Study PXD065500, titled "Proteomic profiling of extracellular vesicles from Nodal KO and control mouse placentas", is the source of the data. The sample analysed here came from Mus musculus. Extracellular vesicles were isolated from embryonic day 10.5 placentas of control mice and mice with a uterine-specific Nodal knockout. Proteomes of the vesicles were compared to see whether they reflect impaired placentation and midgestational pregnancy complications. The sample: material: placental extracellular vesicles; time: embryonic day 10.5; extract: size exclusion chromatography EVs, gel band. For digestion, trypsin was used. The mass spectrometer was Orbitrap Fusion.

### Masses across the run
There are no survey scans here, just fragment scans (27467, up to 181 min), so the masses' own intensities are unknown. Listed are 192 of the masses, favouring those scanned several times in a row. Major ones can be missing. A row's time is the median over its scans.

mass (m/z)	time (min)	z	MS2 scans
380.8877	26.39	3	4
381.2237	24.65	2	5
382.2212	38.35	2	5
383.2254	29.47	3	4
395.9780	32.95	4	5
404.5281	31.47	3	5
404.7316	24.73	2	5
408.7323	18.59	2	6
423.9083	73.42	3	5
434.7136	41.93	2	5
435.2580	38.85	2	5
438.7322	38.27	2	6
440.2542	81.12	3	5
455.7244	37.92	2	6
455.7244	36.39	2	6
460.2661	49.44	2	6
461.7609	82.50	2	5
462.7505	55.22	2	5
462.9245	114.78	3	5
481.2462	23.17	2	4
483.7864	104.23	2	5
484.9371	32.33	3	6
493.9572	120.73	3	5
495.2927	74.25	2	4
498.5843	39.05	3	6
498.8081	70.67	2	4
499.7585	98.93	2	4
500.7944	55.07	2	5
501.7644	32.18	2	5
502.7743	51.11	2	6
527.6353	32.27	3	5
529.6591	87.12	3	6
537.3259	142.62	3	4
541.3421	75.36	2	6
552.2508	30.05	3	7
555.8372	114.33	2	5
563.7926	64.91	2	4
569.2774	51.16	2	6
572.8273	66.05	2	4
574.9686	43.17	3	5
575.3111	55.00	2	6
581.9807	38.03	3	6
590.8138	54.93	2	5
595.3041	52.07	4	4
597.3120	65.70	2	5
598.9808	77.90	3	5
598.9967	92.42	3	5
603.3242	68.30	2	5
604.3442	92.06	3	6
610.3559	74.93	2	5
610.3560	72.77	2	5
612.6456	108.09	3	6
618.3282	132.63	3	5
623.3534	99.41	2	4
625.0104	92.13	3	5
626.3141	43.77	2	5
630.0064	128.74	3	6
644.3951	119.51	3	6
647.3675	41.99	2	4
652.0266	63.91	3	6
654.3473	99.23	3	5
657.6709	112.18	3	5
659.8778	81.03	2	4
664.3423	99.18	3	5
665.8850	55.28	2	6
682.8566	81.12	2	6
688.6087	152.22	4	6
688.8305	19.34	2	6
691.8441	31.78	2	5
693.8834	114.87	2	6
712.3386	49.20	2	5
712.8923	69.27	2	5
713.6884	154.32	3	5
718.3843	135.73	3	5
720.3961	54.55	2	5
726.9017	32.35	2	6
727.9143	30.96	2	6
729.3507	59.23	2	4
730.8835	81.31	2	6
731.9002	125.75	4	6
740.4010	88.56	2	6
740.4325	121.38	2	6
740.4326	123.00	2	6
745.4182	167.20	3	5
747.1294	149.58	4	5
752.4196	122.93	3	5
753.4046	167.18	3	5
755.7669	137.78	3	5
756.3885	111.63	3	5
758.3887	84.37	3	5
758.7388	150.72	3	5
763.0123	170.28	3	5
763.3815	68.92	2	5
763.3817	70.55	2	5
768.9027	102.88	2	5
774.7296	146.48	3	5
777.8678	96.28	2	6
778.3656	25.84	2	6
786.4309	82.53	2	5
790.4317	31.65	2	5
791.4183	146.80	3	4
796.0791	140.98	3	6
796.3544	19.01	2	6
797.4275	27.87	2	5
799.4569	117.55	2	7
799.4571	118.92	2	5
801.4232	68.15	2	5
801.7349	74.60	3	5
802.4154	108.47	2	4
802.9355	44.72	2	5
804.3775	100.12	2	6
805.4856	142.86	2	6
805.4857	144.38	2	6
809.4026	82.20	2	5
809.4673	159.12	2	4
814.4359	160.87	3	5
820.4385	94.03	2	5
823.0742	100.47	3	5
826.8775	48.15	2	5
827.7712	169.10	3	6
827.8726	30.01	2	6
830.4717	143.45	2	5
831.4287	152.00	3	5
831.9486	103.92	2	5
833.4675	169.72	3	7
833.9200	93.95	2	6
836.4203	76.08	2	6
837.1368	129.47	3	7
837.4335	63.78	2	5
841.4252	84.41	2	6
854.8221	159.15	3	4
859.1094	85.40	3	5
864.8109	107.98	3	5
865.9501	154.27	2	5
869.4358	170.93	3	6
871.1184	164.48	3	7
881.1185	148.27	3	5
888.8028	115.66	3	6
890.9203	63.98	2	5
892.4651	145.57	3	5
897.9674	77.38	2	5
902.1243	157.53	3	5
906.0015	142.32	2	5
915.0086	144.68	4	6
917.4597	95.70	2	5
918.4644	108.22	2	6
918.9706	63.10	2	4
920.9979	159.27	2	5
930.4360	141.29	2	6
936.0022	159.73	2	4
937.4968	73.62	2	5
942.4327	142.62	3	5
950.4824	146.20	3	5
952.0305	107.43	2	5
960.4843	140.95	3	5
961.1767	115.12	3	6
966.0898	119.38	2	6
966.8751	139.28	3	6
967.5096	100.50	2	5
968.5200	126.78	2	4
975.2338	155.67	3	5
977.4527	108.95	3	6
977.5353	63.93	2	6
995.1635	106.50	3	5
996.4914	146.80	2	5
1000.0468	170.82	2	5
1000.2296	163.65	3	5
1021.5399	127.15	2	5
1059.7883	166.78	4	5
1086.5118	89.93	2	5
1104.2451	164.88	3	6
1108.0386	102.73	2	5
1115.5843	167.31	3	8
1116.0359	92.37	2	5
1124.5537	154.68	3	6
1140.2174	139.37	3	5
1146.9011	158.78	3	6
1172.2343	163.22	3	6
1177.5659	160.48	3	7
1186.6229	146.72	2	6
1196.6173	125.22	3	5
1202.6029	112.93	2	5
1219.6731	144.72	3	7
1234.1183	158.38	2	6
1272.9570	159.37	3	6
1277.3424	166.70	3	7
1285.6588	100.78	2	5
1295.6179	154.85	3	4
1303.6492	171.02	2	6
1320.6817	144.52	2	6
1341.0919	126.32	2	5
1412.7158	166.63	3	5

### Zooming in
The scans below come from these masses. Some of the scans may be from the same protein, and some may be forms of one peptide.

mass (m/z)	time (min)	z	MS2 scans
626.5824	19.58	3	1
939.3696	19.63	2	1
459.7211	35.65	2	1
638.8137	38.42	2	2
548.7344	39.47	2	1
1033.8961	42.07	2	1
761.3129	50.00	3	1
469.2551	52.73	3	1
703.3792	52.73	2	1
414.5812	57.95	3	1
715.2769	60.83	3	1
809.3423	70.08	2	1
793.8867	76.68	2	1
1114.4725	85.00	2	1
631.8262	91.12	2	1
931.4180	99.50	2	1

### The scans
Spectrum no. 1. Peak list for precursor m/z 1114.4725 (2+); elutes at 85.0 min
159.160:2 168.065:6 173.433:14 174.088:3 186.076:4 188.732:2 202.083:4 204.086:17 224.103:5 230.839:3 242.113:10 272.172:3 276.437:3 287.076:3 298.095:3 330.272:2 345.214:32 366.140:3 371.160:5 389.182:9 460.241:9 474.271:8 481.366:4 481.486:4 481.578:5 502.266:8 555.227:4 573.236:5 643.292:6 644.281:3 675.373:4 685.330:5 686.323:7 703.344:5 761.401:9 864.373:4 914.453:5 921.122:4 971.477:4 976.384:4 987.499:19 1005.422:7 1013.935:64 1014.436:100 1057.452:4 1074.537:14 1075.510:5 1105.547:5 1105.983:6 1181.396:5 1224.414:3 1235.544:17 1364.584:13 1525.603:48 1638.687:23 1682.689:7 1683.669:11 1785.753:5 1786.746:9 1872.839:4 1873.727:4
Best candidate: NSPGSFIC[+58.0055]EC[+58.0055]SPESTLDPTK
Reliability: 90%
Could also be: none in contention
Source protein: Fibrillin-1 (Fbn1, Q61554)
Peak labels: y3 = 345.214, y4 = 460.241, y7 = 761.401, y9 = 987.499, y10 = 1074.537, y11 = 1235.544, y12 = 1364.584, y13 = 1525.603, y14 = 1638.687, y15 = 1785.753, y18^2 = 1013.935, y19^2 = 1057.452, b2 = 202.083, b7 = 703.344, y18-NH3^2 = 1005.422, b6-NH3 = 573.236, b7-H2O = 685.330, b7-NH3 = 686.323, b9-NH3 = 976.384, b11-NH3 = 1224.414, a2 = 174.088, int. SPG-H2O = 224.103, int. SPG = 242.113, int. PGSF = 389.182, int. PGSFI = 502.266, int. PESTLD = 643.292, y18^2 M+1 = 1014.436, y15 M+1 = 1786.746

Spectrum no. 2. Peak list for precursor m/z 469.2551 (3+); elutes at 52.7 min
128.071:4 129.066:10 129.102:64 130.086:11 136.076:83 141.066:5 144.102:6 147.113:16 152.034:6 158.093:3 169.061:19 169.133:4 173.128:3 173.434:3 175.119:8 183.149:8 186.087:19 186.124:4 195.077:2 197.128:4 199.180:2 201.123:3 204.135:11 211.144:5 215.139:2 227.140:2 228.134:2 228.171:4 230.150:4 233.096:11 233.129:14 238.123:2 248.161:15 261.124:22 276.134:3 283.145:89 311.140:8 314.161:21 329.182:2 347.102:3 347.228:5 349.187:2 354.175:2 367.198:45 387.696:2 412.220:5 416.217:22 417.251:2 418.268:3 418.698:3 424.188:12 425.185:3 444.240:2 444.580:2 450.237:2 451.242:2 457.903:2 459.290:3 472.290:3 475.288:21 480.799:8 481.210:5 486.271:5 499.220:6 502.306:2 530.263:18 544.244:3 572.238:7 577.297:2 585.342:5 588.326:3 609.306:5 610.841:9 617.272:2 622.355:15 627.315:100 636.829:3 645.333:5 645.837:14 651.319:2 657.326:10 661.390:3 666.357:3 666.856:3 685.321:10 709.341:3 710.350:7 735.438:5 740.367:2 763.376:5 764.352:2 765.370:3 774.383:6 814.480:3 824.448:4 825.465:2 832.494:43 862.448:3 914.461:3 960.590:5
Best candidate: GQC[+58.0055]VKPLFGAVTK
Reliability: 90%
Could also be: none in contention
Source protein: Fibrillin-1 (Fbn1, Q61554)
Peak labels: y1 = 147.113, y2 = 248.161, y3 = 347.228, y4 = 418.268, y5 = 475.288, y6 = 622.355, y7 = 735.438, y8 = 832.494, y9 = 960.590, y9^2 = 480.799, y11^2 = 610.841, b2 = 186.087, b3 = 347.102, b10^2 = 530.263, y1-H2O = 129.102, y1-NH3 = 130.086, y2-H2O = 230.150, y4-NH3^2 = 201.123, y8-H2O = 814.480, y9-NH3^2 = 472.290, y12-NH3^2 = 666.357, b2-NH3 = 169.061, a2 = 158.093, int. GAV = 228.134, int. FGA = 276.134, int. GAVT = 329.182, int. PLFGA = 486.271, int. PLFGAV = 585.342, y12-NH3^2 M+1 = 666.856

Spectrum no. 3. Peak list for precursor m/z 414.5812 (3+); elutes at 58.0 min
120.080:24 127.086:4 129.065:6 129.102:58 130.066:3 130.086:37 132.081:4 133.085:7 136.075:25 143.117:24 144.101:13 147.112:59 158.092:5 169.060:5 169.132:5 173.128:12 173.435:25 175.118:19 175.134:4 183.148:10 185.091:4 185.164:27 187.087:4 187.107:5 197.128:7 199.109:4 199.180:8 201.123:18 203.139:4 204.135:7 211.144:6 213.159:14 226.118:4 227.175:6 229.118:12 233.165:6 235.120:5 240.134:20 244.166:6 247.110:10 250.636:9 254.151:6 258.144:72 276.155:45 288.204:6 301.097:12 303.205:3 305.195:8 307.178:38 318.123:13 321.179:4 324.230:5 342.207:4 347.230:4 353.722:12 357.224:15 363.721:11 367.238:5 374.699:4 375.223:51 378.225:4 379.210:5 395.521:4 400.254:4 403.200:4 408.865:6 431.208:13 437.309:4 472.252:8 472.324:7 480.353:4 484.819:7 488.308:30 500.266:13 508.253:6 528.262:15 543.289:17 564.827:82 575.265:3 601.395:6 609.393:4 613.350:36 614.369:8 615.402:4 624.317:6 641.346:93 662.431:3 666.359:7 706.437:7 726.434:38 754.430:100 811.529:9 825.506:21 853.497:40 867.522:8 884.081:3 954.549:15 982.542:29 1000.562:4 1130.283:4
Best candidate: IC[+58.0055]RPLLIVEK
Reliability: 90%
Could also be: none in contention
Source protein: DNA-directed RNA polymerase II subunit RPB2 (Polr2b, Q8CFI7)
Peak labels: y1 = 147.112, y2 = 276.155, y3 = 375.223, y4 = 488.308, y5 = 601.395, y7 = 811.529, y9^2 = 564.827, b3 = 431.208, b4 = 528.262, b5 = 641.346, b5^2 = 321.179, b6 = 754.430, b7 = 867.522, y1-H2O = 129.102, y1-NH3 = 130.086, y2-H2O = 258.144, y2-NH3^2 = 130.066, b5-NH3 = 624.317, a2 = 247.110, a4 = 500.266, a5 = 613.350, a6 = 726.434, int. PL-CO = 183.148, int. IV-CO = 185.164, int. LL-CO = 199.180, int. VE-CO = 201.123, int. PL = 211.144, int. IV = 213.159, int. LL = 227.175, int. VE = 229.118, int. C[+58.0055]R = 318.123, int. PLL = 324.230, int. IVE = 342.207, int. PLLI = 437.309

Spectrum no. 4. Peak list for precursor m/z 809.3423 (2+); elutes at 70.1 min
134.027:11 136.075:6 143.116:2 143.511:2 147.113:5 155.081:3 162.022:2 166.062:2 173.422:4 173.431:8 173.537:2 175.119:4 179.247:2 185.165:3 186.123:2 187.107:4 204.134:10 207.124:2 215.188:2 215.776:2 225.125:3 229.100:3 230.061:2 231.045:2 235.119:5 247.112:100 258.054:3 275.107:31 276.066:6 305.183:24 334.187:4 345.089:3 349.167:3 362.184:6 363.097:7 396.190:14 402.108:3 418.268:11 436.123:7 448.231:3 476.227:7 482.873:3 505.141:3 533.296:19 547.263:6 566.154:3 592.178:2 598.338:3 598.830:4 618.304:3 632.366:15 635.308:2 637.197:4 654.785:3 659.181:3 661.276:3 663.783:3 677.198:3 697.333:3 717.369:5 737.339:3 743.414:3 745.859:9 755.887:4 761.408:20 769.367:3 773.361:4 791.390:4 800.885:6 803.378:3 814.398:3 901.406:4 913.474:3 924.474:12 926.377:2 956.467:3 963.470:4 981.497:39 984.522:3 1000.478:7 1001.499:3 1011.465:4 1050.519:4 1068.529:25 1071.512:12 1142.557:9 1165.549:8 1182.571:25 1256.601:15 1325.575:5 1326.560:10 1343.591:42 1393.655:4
Best candidate: C[+58.0055]IC[+58.0055]NSGYEVDITGK
Reliability: 90%
Could also be: none in contention
Source protein: Fibrillin-1 (Fbn1, Q61554)
Peak labels: y1 = 147.113, y2 = 204.134, y3 = 305.183, y4 = 418.268, y5 = 533.296, y6 = 632.366, y7 = 761.408, y8 = 924.474, y9 = 981.497, y10 = 1068.529, y11 = 1182.571, y12 = 1343.591, b2 = 275.107, b3 = 436.123, b5 = 637.197, y2-H2O = 186.123, y2-NH3 = 187.107, y10-H2O = 1050.519, y11-NH3 = 1165.549, y12-H2O = 1325.575, y12-NH3 = 1326.560, y12-NH3^2 = 663.783, b6-NH3 = 677.198, a1 = 134.027, a2 = 247.112, int. C[+58.0055]N = 276.066, int. C[+58.0055]NS-H2O = 345.089, int. C[+58.0055]NS = 363.097, imm Y = 136.075

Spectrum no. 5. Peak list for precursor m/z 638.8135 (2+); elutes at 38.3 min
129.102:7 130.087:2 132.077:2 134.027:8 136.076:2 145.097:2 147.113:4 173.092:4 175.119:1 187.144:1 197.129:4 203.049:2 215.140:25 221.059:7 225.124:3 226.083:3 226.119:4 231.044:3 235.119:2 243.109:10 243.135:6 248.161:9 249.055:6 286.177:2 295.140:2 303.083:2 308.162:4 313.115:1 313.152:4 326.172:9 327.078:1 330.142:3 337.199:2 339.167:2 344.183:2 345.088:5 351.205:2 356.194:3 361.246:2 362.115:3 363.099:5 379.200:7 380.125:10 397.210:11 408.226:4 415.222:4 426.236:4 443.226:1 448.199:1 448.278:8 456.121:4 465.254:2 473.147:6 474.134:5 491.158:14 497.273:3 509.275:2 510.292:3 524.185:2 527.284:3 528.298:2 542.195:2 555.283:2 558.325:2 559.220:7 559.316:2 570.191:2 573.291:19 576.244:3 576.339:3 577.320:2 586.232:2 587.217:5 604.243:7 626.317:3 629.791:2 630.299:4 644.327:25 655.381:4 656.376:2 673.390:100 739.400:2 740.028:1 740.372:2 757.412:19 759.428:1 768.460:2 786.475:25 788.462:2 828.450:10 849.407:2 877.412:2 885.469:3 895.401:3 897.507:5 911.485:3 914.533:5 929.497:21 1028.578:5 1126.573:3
Best candidate: C[+58.0055]SNQLPQSITK
Reliability: 90%
Could also be: none in contention
Source protein: Fibrillin-1 (Fbn1, Q61554)
Peak labels: y1 = 147.113, y2 = 248.161, y3 = 361.246, y4 = 448.278, y5 = 576.339, y6 = 673.390, y6^2 = 337.199, y7 = 786.475, y8 = 914.533, y9 = 1028.578, b2 = 249.055, b3 = 363.099, b4 = 491.158, b5 = 604.243, y1-H2O = 129.102, y1-NH3 = 130.087, y5-NH3 = 559.316, y6-H2O = 655.381, y7-H2O = 768.460, y8-NH3 = 897.507, b2-H2O = 231.044, b3-H2O = 345.088, b4-H2O = 473.147, b4-NH3 = 474.134, b5-H2O = 586.232, b5-NH3 = 587.217, a1 = 134.027, a2 = 221.059, a5 = 576.244, prec-NH3^2 = 630.299, int. IT-CO = 187.144, int. IT-H2O = 197.129, int. IT = 215.140, int. PQ = 226.119, int. NQ = 243.109, int. PQS-H2O = 295.140, int. PQS = 313.152, int. SNQ = 330.142, int. NQL = 356.194, int. LPQS = 426.236, int. SNQL = 443.226, int. PQSIT = 527.284, y6-H2O M+1 = 656.376

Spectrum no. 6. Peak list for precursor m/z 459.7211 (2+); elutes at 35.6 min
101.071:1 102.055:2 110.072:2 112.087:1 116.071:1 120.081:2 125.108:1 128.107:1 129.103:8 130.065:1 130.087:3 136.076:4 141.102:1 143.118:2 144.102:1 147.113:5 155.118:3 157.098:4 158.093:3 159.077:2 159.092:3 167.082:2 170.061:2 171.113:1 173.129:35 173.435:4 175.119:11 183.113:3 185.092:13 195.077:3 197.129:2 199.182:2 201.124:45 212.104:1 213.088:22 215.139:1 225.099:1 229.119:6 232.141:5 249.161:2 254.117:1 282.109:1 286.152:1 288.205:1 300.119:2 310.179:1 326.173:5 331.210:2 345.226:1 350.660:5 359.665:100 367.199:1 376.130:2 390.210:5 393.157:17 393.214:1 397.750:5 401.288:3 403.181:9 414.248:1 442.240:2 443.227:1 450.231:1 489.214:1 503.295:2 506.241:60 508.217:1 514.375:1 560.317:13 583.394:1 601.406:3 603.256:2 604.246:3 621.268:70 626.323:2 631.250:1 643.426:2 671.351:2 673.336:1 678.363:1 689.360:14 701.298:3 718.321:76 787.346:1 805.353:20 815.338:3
Best candidate: ISPDLC[+58.0055]GR
Reliability: 90%
Could also be: none in contention
Source protein: Fibrillin-1 (Fbn1, Q61554)
Peak labels: y1 = 175.119, y2 = 232.141, y3 = 393.157, y4 = 506.241, y5 = 621.268, y6 = 718.321, y6^2 = 359.665, y7 = 805.353, y7^2 = 403.181, b2 = 201.124, y1-NH3 = 158.093, y3-NH3 = 376.130, y4-NH3 = 489.214, y5-H2O = 603.256, y5-NH3 = 604.246, y6-NH3 = 701.298, y6-H2O^2 = 350.660, y7-H2O = 787.346, b2-H2O = 183.113, a2 = 173.129, int. SP-CO = 157.098, int. SP-H2O = 167.082, int. SP = 185.092, int. PD = 213.088, int. SPD-H2O = 282.109, int. SPD = 300.119, int. PDL = 326.173, imm R-NH3 = 112.087
Likely interfering peptide: DLEGLSQR, charge 2, m/z 459.24; its peaks: b2 = 229.119, y3 = 390.210, y4 = 503.295, y5 = 560.317, y6 = 689.360

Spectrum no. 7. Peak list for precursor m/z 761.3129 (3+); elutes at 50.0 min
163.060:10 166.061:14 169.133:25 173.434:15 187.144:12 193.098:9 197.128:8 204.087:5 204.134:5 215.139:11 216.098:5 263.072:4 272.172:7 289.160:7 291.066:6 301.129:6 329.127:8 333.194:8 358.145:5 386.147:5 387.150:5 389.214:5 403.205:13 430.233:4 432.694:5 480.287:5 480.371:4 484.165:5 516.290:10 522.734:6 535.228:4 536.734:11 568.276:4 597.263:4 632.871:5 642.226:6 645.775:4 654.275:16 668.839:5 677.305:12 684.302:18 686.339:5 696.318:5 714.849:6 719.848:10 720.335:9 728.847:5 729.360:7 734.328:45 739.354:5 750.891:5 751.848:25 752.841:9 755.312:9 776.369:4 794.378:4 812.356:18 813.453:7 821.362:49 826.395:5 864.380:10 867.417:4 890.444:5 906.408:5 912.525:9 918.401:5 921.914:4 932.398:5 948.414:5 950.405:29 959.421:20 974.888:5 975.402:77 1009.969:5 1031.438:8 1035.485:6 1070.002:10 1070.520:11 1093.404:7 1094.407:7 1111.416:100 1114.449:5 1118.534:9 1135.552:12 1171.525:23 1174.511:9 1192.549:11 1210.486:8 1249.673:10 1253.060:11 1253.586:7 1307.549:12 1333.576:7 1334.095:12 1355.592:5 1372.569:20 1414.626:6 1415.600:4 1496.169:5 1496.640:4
Best candidate: GYIGTHC[+58.0055]GQPVC[+58.0055]ESGC[+58.0055]LNGGR
Reliability: 90%
Could also be: none in contention
Source protein: Fibrillin-1 (Fbn1, Q61554)
Peak labels: y3 = 289.160, y4 = 403.205, y5 = 516.290, y6 = 677.305, y7 = 734.328, y8 = 821.362, y9 = 950.405, y10 = 1111.416, y11 = 1210.486, y12 = 1307.549, y12^2 = 654.275, y18^2 = 974.888, y19^2 = 1031.438, b9 = 975.402, b10^2 = 536.734, b11 = 1171.525, y9-H2O = 932.398, y10-H2O = 1093.404, a2 = 193.098, prec-H2O^3 = 755.312, int. PV-CO = 169.133, int. PV = 197.128, int. C[+58.0055]E-CO = 263.072, int. C[+58.0055]E = 291.066, int. PVC[+58.0055] = 358.145, int. HC[+58.0055]GQ = 484.165, y10-H2O M+1 = 1094.407

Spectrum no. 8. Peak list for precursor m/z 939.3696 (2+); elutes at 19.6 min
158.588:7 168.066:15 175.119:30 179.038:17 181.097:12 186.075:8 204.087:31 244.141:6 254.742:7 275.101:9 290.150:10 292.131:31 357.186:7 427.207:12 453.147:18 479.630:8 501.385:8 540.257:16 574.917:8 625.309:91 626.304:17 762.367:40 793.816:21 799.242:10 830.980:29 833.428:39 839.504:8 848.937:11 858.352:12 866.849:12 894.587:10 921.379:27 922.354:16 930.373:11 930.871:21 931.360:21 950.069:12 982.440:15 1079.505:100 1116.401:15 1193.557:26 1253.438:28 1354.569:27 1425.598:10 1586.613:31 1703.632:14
Best candidate: YQC[+58.0055]AC[+58.0055]NPGYHPTHDR
Reliability: 90%
Could also be: none in contention
Source protein: Fibrillin-1 (Fbn1, Q61554)
Peak labels: y1 = 175.119, y2 = 290.150, y3 = 427.207, y5 = 625.309, y6 = 762.367, y8 = 982.440, y9 = 1079.505, y9^2 = 540.257, y10 = 1193.557, y11 = 1354.569, y12 = 1425.598, y13 = 1586.613, y13^2 = 793.816, b2 = 292.131, b3 = 453.147, b6 = 799.242, b10 = 1253.438, b14 = 1703.632, b2-NH3 = 275.101, prec-H2O^2 = 930.373, prec-NH3^2 = 930.871, y5 M+1 = 626.304, prec-NH3^2 M+1 = 931.360

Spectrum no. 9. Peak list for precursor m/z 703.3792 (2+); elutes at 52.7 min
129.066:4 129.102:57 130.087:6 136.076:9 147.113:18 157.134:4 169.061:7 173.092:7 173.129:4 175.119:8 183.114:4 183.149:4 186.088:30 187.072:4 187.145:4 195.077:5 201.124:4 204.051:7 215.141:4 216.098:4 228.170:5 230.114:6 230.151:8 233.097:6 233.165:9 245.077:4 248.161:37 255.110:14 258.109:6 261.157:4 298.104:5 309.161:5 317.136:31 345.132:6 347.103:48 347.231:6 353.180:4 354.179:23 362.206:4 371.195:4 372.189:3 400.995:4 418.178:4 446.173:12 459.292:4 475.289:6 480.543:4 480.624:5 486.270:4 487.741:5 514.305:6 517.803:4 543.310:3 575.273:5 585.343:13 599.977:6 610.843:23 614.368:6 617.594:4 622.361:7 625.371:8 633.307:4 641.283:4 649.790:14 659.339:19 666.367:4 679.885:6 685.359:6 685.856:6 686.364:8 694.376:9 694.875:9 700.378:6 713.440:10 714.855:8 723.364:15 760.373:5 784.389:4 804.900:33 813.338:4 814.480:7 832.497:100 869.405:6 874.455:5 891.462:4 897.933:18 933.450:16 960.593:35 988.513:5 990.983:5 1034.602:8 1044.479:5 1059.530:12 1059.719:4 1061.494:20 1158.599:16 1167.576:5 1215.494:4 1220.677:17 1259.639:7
The same neutral mass as scan 2, in a different charge state and at about the same time. Recurring here: that scan's y1, y2, y3, y5, y6, y8, y9 and y11^2.
Best candidate: GQC[+58.0055]VKPLFGAVTK
Reliability: 90%
Could also be: none in contention
Source protein: Fibrillin-1 (Fbn1, Q61554)
Peak labels: y1 = 147.113, y2 = 248.161, y3 = 347.231, y5 = 475.289, y6 = 622.361, y8 = 832.497, y9 = 960.593, y11 = 1220.677, y11^2 = 610.843, b2 = 186.088, b3 = 347.103, b4 = 446.173, b10 = 1059.530, b11 = 1158.599, b12 = 1259.639, y1-H2O = 129.102, y1-NH3 = 130.087, y2-H2O = 230.151, y8-H2O = 814.480, y12-NH3^2 = 666.367, b2-NH3 = 169.061, a4 = 418.178, prec-H2O^2 = 694.376, prec-NH3^2 = 694.875, int. GA = 129.066, int. VT-CO = 173.129, int. VT-H2O = 183.114, int. VT = 201.124, int. VK = 228.170, int. LF-CO = 233.165, int. LF = 261.157, int. PLFGA = 486.270, int. PLFGAV = 585.343

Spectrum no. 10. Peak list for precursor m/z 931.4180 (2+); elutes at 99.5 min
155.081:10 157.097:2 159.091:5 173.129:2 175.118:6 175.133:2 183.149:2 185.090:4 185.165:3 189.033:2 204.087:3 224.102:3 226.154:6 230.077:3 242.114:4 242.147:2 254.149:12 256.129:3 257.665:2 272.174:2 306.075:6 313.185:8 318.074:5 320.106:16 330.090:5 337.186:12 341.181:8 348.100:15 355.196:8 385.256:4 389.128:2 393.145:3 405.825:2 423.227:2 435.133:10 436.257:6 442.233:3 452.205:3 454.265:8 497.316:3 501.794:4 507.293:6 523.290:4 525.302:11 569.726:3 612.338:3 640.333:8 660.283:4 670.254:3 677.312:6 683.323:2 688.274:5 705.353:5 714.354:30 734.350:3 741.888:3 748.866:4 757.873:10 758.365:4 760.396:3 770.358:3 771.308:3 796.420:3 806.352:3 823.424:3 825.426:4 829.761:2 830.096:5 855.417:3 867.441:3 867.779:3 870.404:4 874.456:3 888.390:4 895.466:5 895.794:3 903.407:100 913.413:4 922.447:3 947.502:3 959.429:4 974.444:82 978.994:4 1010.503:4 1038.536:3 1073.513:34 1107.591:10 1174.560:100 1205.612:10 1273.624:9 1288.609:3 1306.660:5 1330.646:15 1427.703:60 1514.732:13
Best candidate: C[+58.0055]WSPGVTVAPEMC[+58.0055]PIR
Reliability: 90%
Could also be: none in contention
Source protein: Fibrillin-1 (Fbn1, Q61554)
Peak labels: y1 = 175.118, y3 = 385.256, y5 = 677.312, y6 = 806.352, y7 = 903.407, y8 = 974.444, y9 = 1073.513, y10 = 1174.560, y11 = 1273.624, y12 = 1330.646, y13 = 1427.703, y13^2 = 714.354, y14 = 1514.732, y14^2 = 757.873, b2 = 348.100, b3 = 435.133, b6 = 688.274, b8 = 888.390, b9 = 959.429, y5-NH3 = 660.283, y13-H2O^2 = 705.353, y14-H2O^2 = 748.866, b2-H2O = 330.090, b7-H2O = 771.308, a2 = 320.106, int. PG = 155.081, int. GV = 157.097, int. SP = 185.090, int. SPG-H2O = 224.102, int. SPG = 242.114, int. PGV = 254.149, int. SPGV = 341.181, int. PGVT = 355.196, int. PGVTV = 454.265, int. PGVTVA = 525.302, imm W = 159.091, y14^2 M+1 = 758.365

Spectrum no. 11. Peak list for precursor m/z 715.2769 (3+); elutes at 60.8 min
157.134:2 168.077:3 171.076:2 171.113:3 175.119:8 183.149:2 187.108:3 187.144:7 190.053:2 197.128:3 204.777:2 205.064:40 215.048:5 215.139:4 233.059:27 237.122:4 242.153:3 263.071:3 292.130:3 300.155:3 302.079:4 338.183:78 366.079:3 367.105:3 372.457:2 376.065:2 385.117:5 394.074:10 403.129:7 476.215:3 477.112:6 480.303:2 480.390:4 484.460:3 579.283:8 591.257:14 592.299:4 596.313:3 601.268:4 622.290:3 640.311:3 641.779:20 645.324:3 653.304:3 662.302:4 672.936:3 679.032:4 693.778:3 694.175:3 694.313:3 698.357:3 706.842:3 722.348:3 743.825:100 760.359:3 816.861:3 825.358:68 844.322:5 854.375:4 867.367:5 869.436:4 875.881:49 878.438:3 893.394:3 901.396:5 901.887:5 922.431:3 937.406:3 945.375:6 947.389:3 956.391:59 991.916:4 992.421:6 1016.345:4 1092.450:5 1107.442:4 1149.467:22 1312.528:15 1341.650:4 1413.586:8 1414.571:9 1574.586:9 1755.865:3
Best candidate: C[+58.0055]AC[+58.0055]TYGFTGPQC[+58.0055]ERDYR
Reliability: 90%
Could also be: none in contention
Source protein: Fibrillin-1 (Fbn1, Q61554)
Peak labels: y1 = 175.119, y2 = 338.183, y9^2 = 591.257, y10^2 = 641.779, y12^2 = 743.825, y13^2 = 825.358, y14^2 = 875.881, y15^2 = 956.391, y16^2 = 991.916, b2 = 233.059, b3 = 394.074, y8-NH3 = 1107.442, y14-NH3^2 = 867.367, y15-H2O^2 = 947.389, b2-H2O = 215.048, b3-H2O = 376.065, b4-H2O = 477.112, a2 = 205.064, a3 = 366.079, int. C[+58.0055]T = 263.071, y16^2 M+1 = 992.421

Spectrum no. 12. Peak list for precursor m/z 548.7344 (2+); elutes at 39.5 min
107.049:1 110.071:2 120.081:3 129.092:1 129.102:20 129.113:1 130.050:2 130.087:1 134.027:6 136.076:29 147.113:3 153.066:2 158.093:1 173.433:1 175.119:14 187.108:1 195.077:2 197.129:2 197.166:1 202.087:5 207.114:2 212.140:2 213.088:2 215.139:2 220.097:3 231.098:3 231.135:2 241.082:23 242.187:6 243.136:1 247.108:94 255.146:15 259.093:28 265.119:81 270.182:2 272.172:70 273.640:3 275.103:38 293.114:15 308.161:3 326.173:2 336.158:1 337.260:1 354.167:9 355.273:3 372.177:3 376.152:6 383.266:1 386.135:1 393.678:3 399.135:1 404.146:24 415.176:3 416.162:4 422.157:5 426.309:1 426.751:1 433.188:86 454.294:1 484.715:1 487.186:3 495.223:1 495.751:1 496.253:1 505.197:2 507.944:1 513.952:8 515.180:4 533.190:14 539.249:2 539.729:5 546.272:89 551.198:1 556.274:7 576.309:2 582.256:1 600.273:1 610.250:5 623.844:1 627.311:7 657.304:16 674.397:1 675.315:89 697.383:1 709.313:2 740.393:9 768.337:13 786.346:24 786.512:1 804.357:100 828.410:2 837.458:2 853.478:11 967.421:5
Best candidate: EYEELC[+58.0055]PR
Reliability: 90%
Could also be: none in contention
Source protein: Fibrillin-1 (Fbn1, Q61554)
Peak labels: y1 = 175.119, y2 = 272.172, y3 = 433.188, y4 = 546.272, y4^2 = 273.640, y5 = 675.315, y6 = 804.357, y7 = 967.421, b2 = 293.114, b3 = 422.157, b4 = 551.198, y1-NH3 = 158.093, y2-NH3 = 255.146, y3-H2O = 415.176, y3-NH3 = 416.162, y5-H2O = 657.304, y6-H2O = 786.346, y6-H2O^2 = 393.678, b2-H2O = 275.103, b3-H2O = 404.146, b4-H2O = 533.190, a2 = 265.119, prec-H2O^2 = 539.729, int. EL-CO = 215.139, int. EE-CO = 231.098, int. EE-H2O = 241.082, int. EL = 243.136, int. EE = 259.093, int. EEL-H2O = 354.167, int. EEL = 372.177, imm R = 129.113, imm Y = 136.076

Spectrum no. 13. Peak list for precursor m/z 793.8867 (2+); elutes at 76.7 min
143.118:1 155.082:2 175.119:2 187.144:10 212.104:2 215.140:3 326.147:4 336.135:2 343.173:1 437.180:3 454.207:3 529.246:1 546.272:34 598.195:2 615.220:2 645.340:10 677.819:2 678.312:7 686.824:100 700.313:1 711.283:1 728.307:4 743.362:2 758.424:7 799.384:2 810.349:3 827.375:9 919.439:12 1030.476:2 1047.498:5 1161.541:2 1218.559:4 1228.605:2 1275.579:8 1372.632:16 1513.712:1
Best candidate: TLPGGNQC[+58.0055]IVPIC[+58.0055]R
Reliability: 90%
Could also be: none in contention
Source protein: Fibrillin-1 (Fbn1, Q61554) (or a close relative)
Peak labels: y1 = 175.119, y2 = 336.135, y4 = 546.272, y5 = 645.340, y6 = 758.424, y7 = 919.439, y8 = 1047.498, y9 = 1161.541, y10 = 1218.559, y11 = 1275.579, y12 = 1372.632, y12^2 = 686.824, y13^2 = 743.362, b2 = 215.140, y4-NH3 = 529.246, y8-NH3 = 1030.476, y12-NH3^2 = 678.312, a2 = 187.144, int. PG = 155.082, int. PGG = 212.104, int. PGGN = 326.147, int. PGGNQ = 454.207, int. PGGNQC[+58.0055] = 615.220

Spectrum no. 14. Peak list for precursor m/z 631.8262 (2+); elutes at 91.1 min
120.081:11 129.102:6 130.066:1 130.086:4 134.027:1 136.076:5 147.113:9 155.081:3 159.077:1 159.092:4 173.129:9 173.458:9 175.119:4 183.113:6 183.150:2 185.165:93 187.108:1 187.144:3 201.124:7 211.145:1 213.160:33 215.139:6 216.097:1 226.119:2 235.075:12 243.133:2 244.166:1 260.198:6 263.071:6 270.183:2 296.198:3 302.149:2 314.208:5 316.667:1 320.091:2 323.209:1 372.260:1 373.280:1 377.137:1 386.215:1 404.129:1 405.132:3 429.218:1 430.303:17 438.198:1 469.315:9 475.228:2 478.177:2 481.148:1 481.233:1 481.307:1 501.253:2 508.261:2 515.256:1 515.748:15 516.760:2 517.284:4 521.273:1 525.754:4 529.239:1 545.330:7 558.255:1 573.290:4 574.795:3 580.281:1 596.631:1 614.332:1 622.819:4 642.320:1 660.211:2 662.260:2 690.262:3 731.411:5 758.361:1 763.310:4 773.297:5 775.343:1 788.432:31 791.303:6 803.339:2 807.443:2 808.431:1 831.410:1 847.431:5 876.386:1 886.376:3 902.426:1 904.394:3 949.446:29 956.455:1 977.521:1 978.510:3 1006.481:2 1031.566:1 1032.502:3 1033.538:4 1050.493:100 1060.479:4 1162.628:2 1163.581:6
Best candidate: VITC[+58.0055]GWDGLIK
Reliability: 90%
Could also be: none in contention
Source protein: Pre-mRNA-processing factor 17 (Cdc40, Q9DC48)
Peak labels: y1 = 147.113, y2 = 260.198, y3 = 373.280, y4 = 430.303, y5 = 545.330, y6 = 731.411, y7 = 788.432, y8 = 949.446, y9 = 1050.493, y9^2 = 525.754, y10 = 1163.581, b2 = 213.160, b3 = 314.208, b4 = 475.228, y1-H2O = 129.102, y1-NH3 = 130.086, y10-H2O^2 = 573.290, b3-H2O = 296.198, a2 = 185.165, prec-H2O^2 = 622.819, int. IT-CO = 187.144, int. IT = 215.139, int. TC[+58.0055]-CO = 235.075, int. TC[+58.0055] = 263.071, int. TC[+58.0055]G = 320.091, imm W = 159.092

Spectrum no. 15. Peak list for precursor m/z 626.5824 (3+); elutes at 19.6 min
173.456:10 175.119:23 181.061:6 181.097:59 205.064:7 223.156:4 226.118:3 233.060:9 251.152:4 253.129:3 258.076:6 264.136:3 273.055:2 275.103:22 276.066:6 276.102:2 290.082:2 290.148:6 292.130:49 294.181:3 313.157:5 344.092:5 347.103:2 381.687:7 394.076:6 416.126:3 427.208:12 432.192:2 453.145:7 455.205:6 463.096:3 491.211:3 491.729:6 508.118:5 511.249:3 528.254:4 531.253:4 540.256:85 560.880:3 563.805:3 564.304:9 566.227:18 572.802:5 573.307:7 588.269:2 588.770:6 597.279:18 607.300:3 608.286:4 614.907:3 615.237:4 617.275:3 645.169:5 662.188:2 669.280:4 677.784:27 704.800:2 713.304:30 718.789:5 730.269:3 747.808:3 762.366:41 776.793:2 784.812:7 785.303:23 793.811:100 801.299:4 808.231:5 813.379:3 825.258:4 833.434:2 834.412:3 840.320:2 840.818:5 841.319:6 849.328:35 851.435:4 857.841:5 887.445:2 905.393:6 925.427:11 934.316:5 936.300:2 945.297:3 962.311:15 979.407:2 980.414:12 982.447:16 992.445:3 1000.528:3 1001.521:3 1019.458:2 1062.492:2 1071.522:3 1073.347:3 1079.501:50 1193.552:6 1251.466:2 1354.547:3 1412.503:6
The same neutral mass as scan 8, in a different charge state and at about the same time. The peaks in common include that scan's y2, y3, y6, y8, y9, y9^2, y10 and y13^2.
Best candidate: YQC[+58.0055]AC[+58.0055]NPGYHPTHDR
Reliability: 90%
Could also be: none in contention
Source protein: Fibrillin-1 (Fbn1, Q61554)
Peak labels: y1 = 175.119, y2 = 290.148, y3 = 427.208, y4 = 528.254, y5^2 = 313.157, y6 = 762.366, y6^2 = 381.687, y7 = 925.427, y8 = 982.447, y8^2 = 491.729, y9 = 1079.501, y9^2 = 540.256, y10 = 1193.552, y10^2 = 597.279, y11^2 = 677.784, y12^2 = 713.304, y13^2 = 793.811, y14^2 = 857.841, b2 = 292.130, b3 = 453.145, y5-H2O = 607.300, y5-NH3 = 608.286, y9-H2O^2 = 531.253, y10-H2O^2 = 588.269, y10-NH3^2 = 588.770, y13-H2O^2 = 784.812, y13-NH3^2 = 785.303, y14-NH3^2 = 849.328, b2-NH3 = 275.103, a2 = 264.136, int. C[+58.0055]A-CO = 205.064, int. C[+58.0055]A = 233.060, int. C[+58.0055]N = 276.066, int. QC[+58.0055] = 290.082, int. AC[+58.0055]N = 347.103, int. C[+58.0055]AC[+58.0055] = 394.076, int. NPGY = 432.192, int. PGYH = 455.205, int. C[+58.0055]AC[+58.0055]N = 508.118, b2-NH3 M+1 = 276.102

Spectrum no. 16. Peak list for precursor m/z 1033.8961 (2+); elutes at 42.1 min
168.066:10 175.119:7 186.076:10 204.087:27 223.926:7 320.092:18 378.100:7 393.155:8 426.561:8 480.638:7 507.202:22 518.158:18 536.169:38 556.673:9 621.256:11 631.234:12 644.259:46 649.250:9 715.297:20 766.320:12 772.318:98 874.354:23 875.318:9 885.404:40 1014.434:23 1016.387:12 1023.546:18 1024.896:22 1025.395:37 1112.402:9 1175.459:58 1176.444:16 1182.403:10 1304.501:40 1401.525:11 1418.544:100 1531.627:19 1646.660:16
Best candidate: TGC[+58.0055]TDINEC[+58.0055]EIGAHNC[+58.0055]GR
Reliability: 90%
Could also be: none in contention
Source protein: Fibrillin-1 (Fbn1, Q61554)
Peak labels: y1 = 175.119, y3 = 393.155, y4 = 507.202, y5 = 644.259, y6 = 715.297, y7 = 772.318, y8 = 885.404, y9 = 1014.434, y10 = 1175.459, y11 = 1304.501, y12 = 1418.544, y13 = 1531.627, y13^2 = 766.320, y14 = 1646.660, y15^2 = 874.354, b3 = 320.092, b5 = 536.169, b6 = 649.250, b10 = 1182.403, y12-NH3 = 1401.525, b5-H2O = 518.158, b6-H2O = 631.234, b8-NH3 = 875.318, a6 = 621.256, prec-H2O^2 = 1024.896, prec-NH3^2 = 1025.395, int. C[+58.0055]TD = 378.100, y10 M+1 = 1176.444

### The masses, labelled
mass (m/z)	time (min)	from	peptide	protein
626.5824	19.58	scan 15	YQC[+58.0055]AC[+58.0055]NPGYHPTHDR	Fbn1
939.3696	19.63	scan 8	YQC[+58.0055]AC[+58.0055]NPGYHPTHDR	Fbn1
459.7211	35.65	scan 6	ISPDLC[+58.0055]GR	Fbn1
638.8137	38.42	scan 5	C[+58.0055]SNQLPQSITK	Fbn1
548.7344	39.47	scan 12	EYEELC[+58.0055]PR	Fbn1
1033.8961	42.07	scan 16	TGC[+58.0055]TDINEC[+58.0055]EIGAHNC[+58.0055]GR	Fbn1
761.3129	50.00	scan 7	GYIGTHC[+58.0055]GQPVC[+58.0055]ESGC[+58.0055]LNGGR	Fbn1
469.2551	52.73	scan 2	GQC[+58.0055]VKPLFGAVTK	Fbn1
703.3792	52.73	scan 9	GQC[+58.0055]VKPLFGAVTK	Fbn1
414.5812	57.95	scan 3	IC[+58.0055]RPLLIVEK	Polr2b
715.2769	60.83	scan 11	C[+58.0055]AC[+58.0055]TYGFTGPQC[+58.0055]ERDYR	Fbn1
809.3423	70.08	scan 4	C[+58.0055]IC[+58.0055]NSGYEVDITGK	Fbn1
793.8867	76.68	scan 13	TLPGGNQC[+58.0055]IVPIC[+58.0055]R	Fbn1 (or a close relative)
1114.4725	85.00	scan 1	NSPGSFIC[+58.0055]EC[+58.0055]SPESTLDPTK	Fbn1
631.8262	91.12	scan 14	VITC[+58.0055]GWDGLIK	Cdc40
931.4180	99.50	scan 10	C[+58.0055]WSPGVTVAPEMC[+58.0055]PIR	Fbn1

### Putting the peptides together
- Scans 1, 2, 4, 5, 6, 7, 8, 9, 10, 11, 12, 13, 15 and 16: 12 peptides of Fibrillin-1 (Fbn1, Q61554). These scans cover residues 73-86, 139-159, 166-182, 345-355, 365-380, 670-682, 750-763, 825-844, 1005-1012, 1078-1085, 1180-1194 and 1320-1337 of its 2873 residues. 1 of the peptides could also come from a close relative.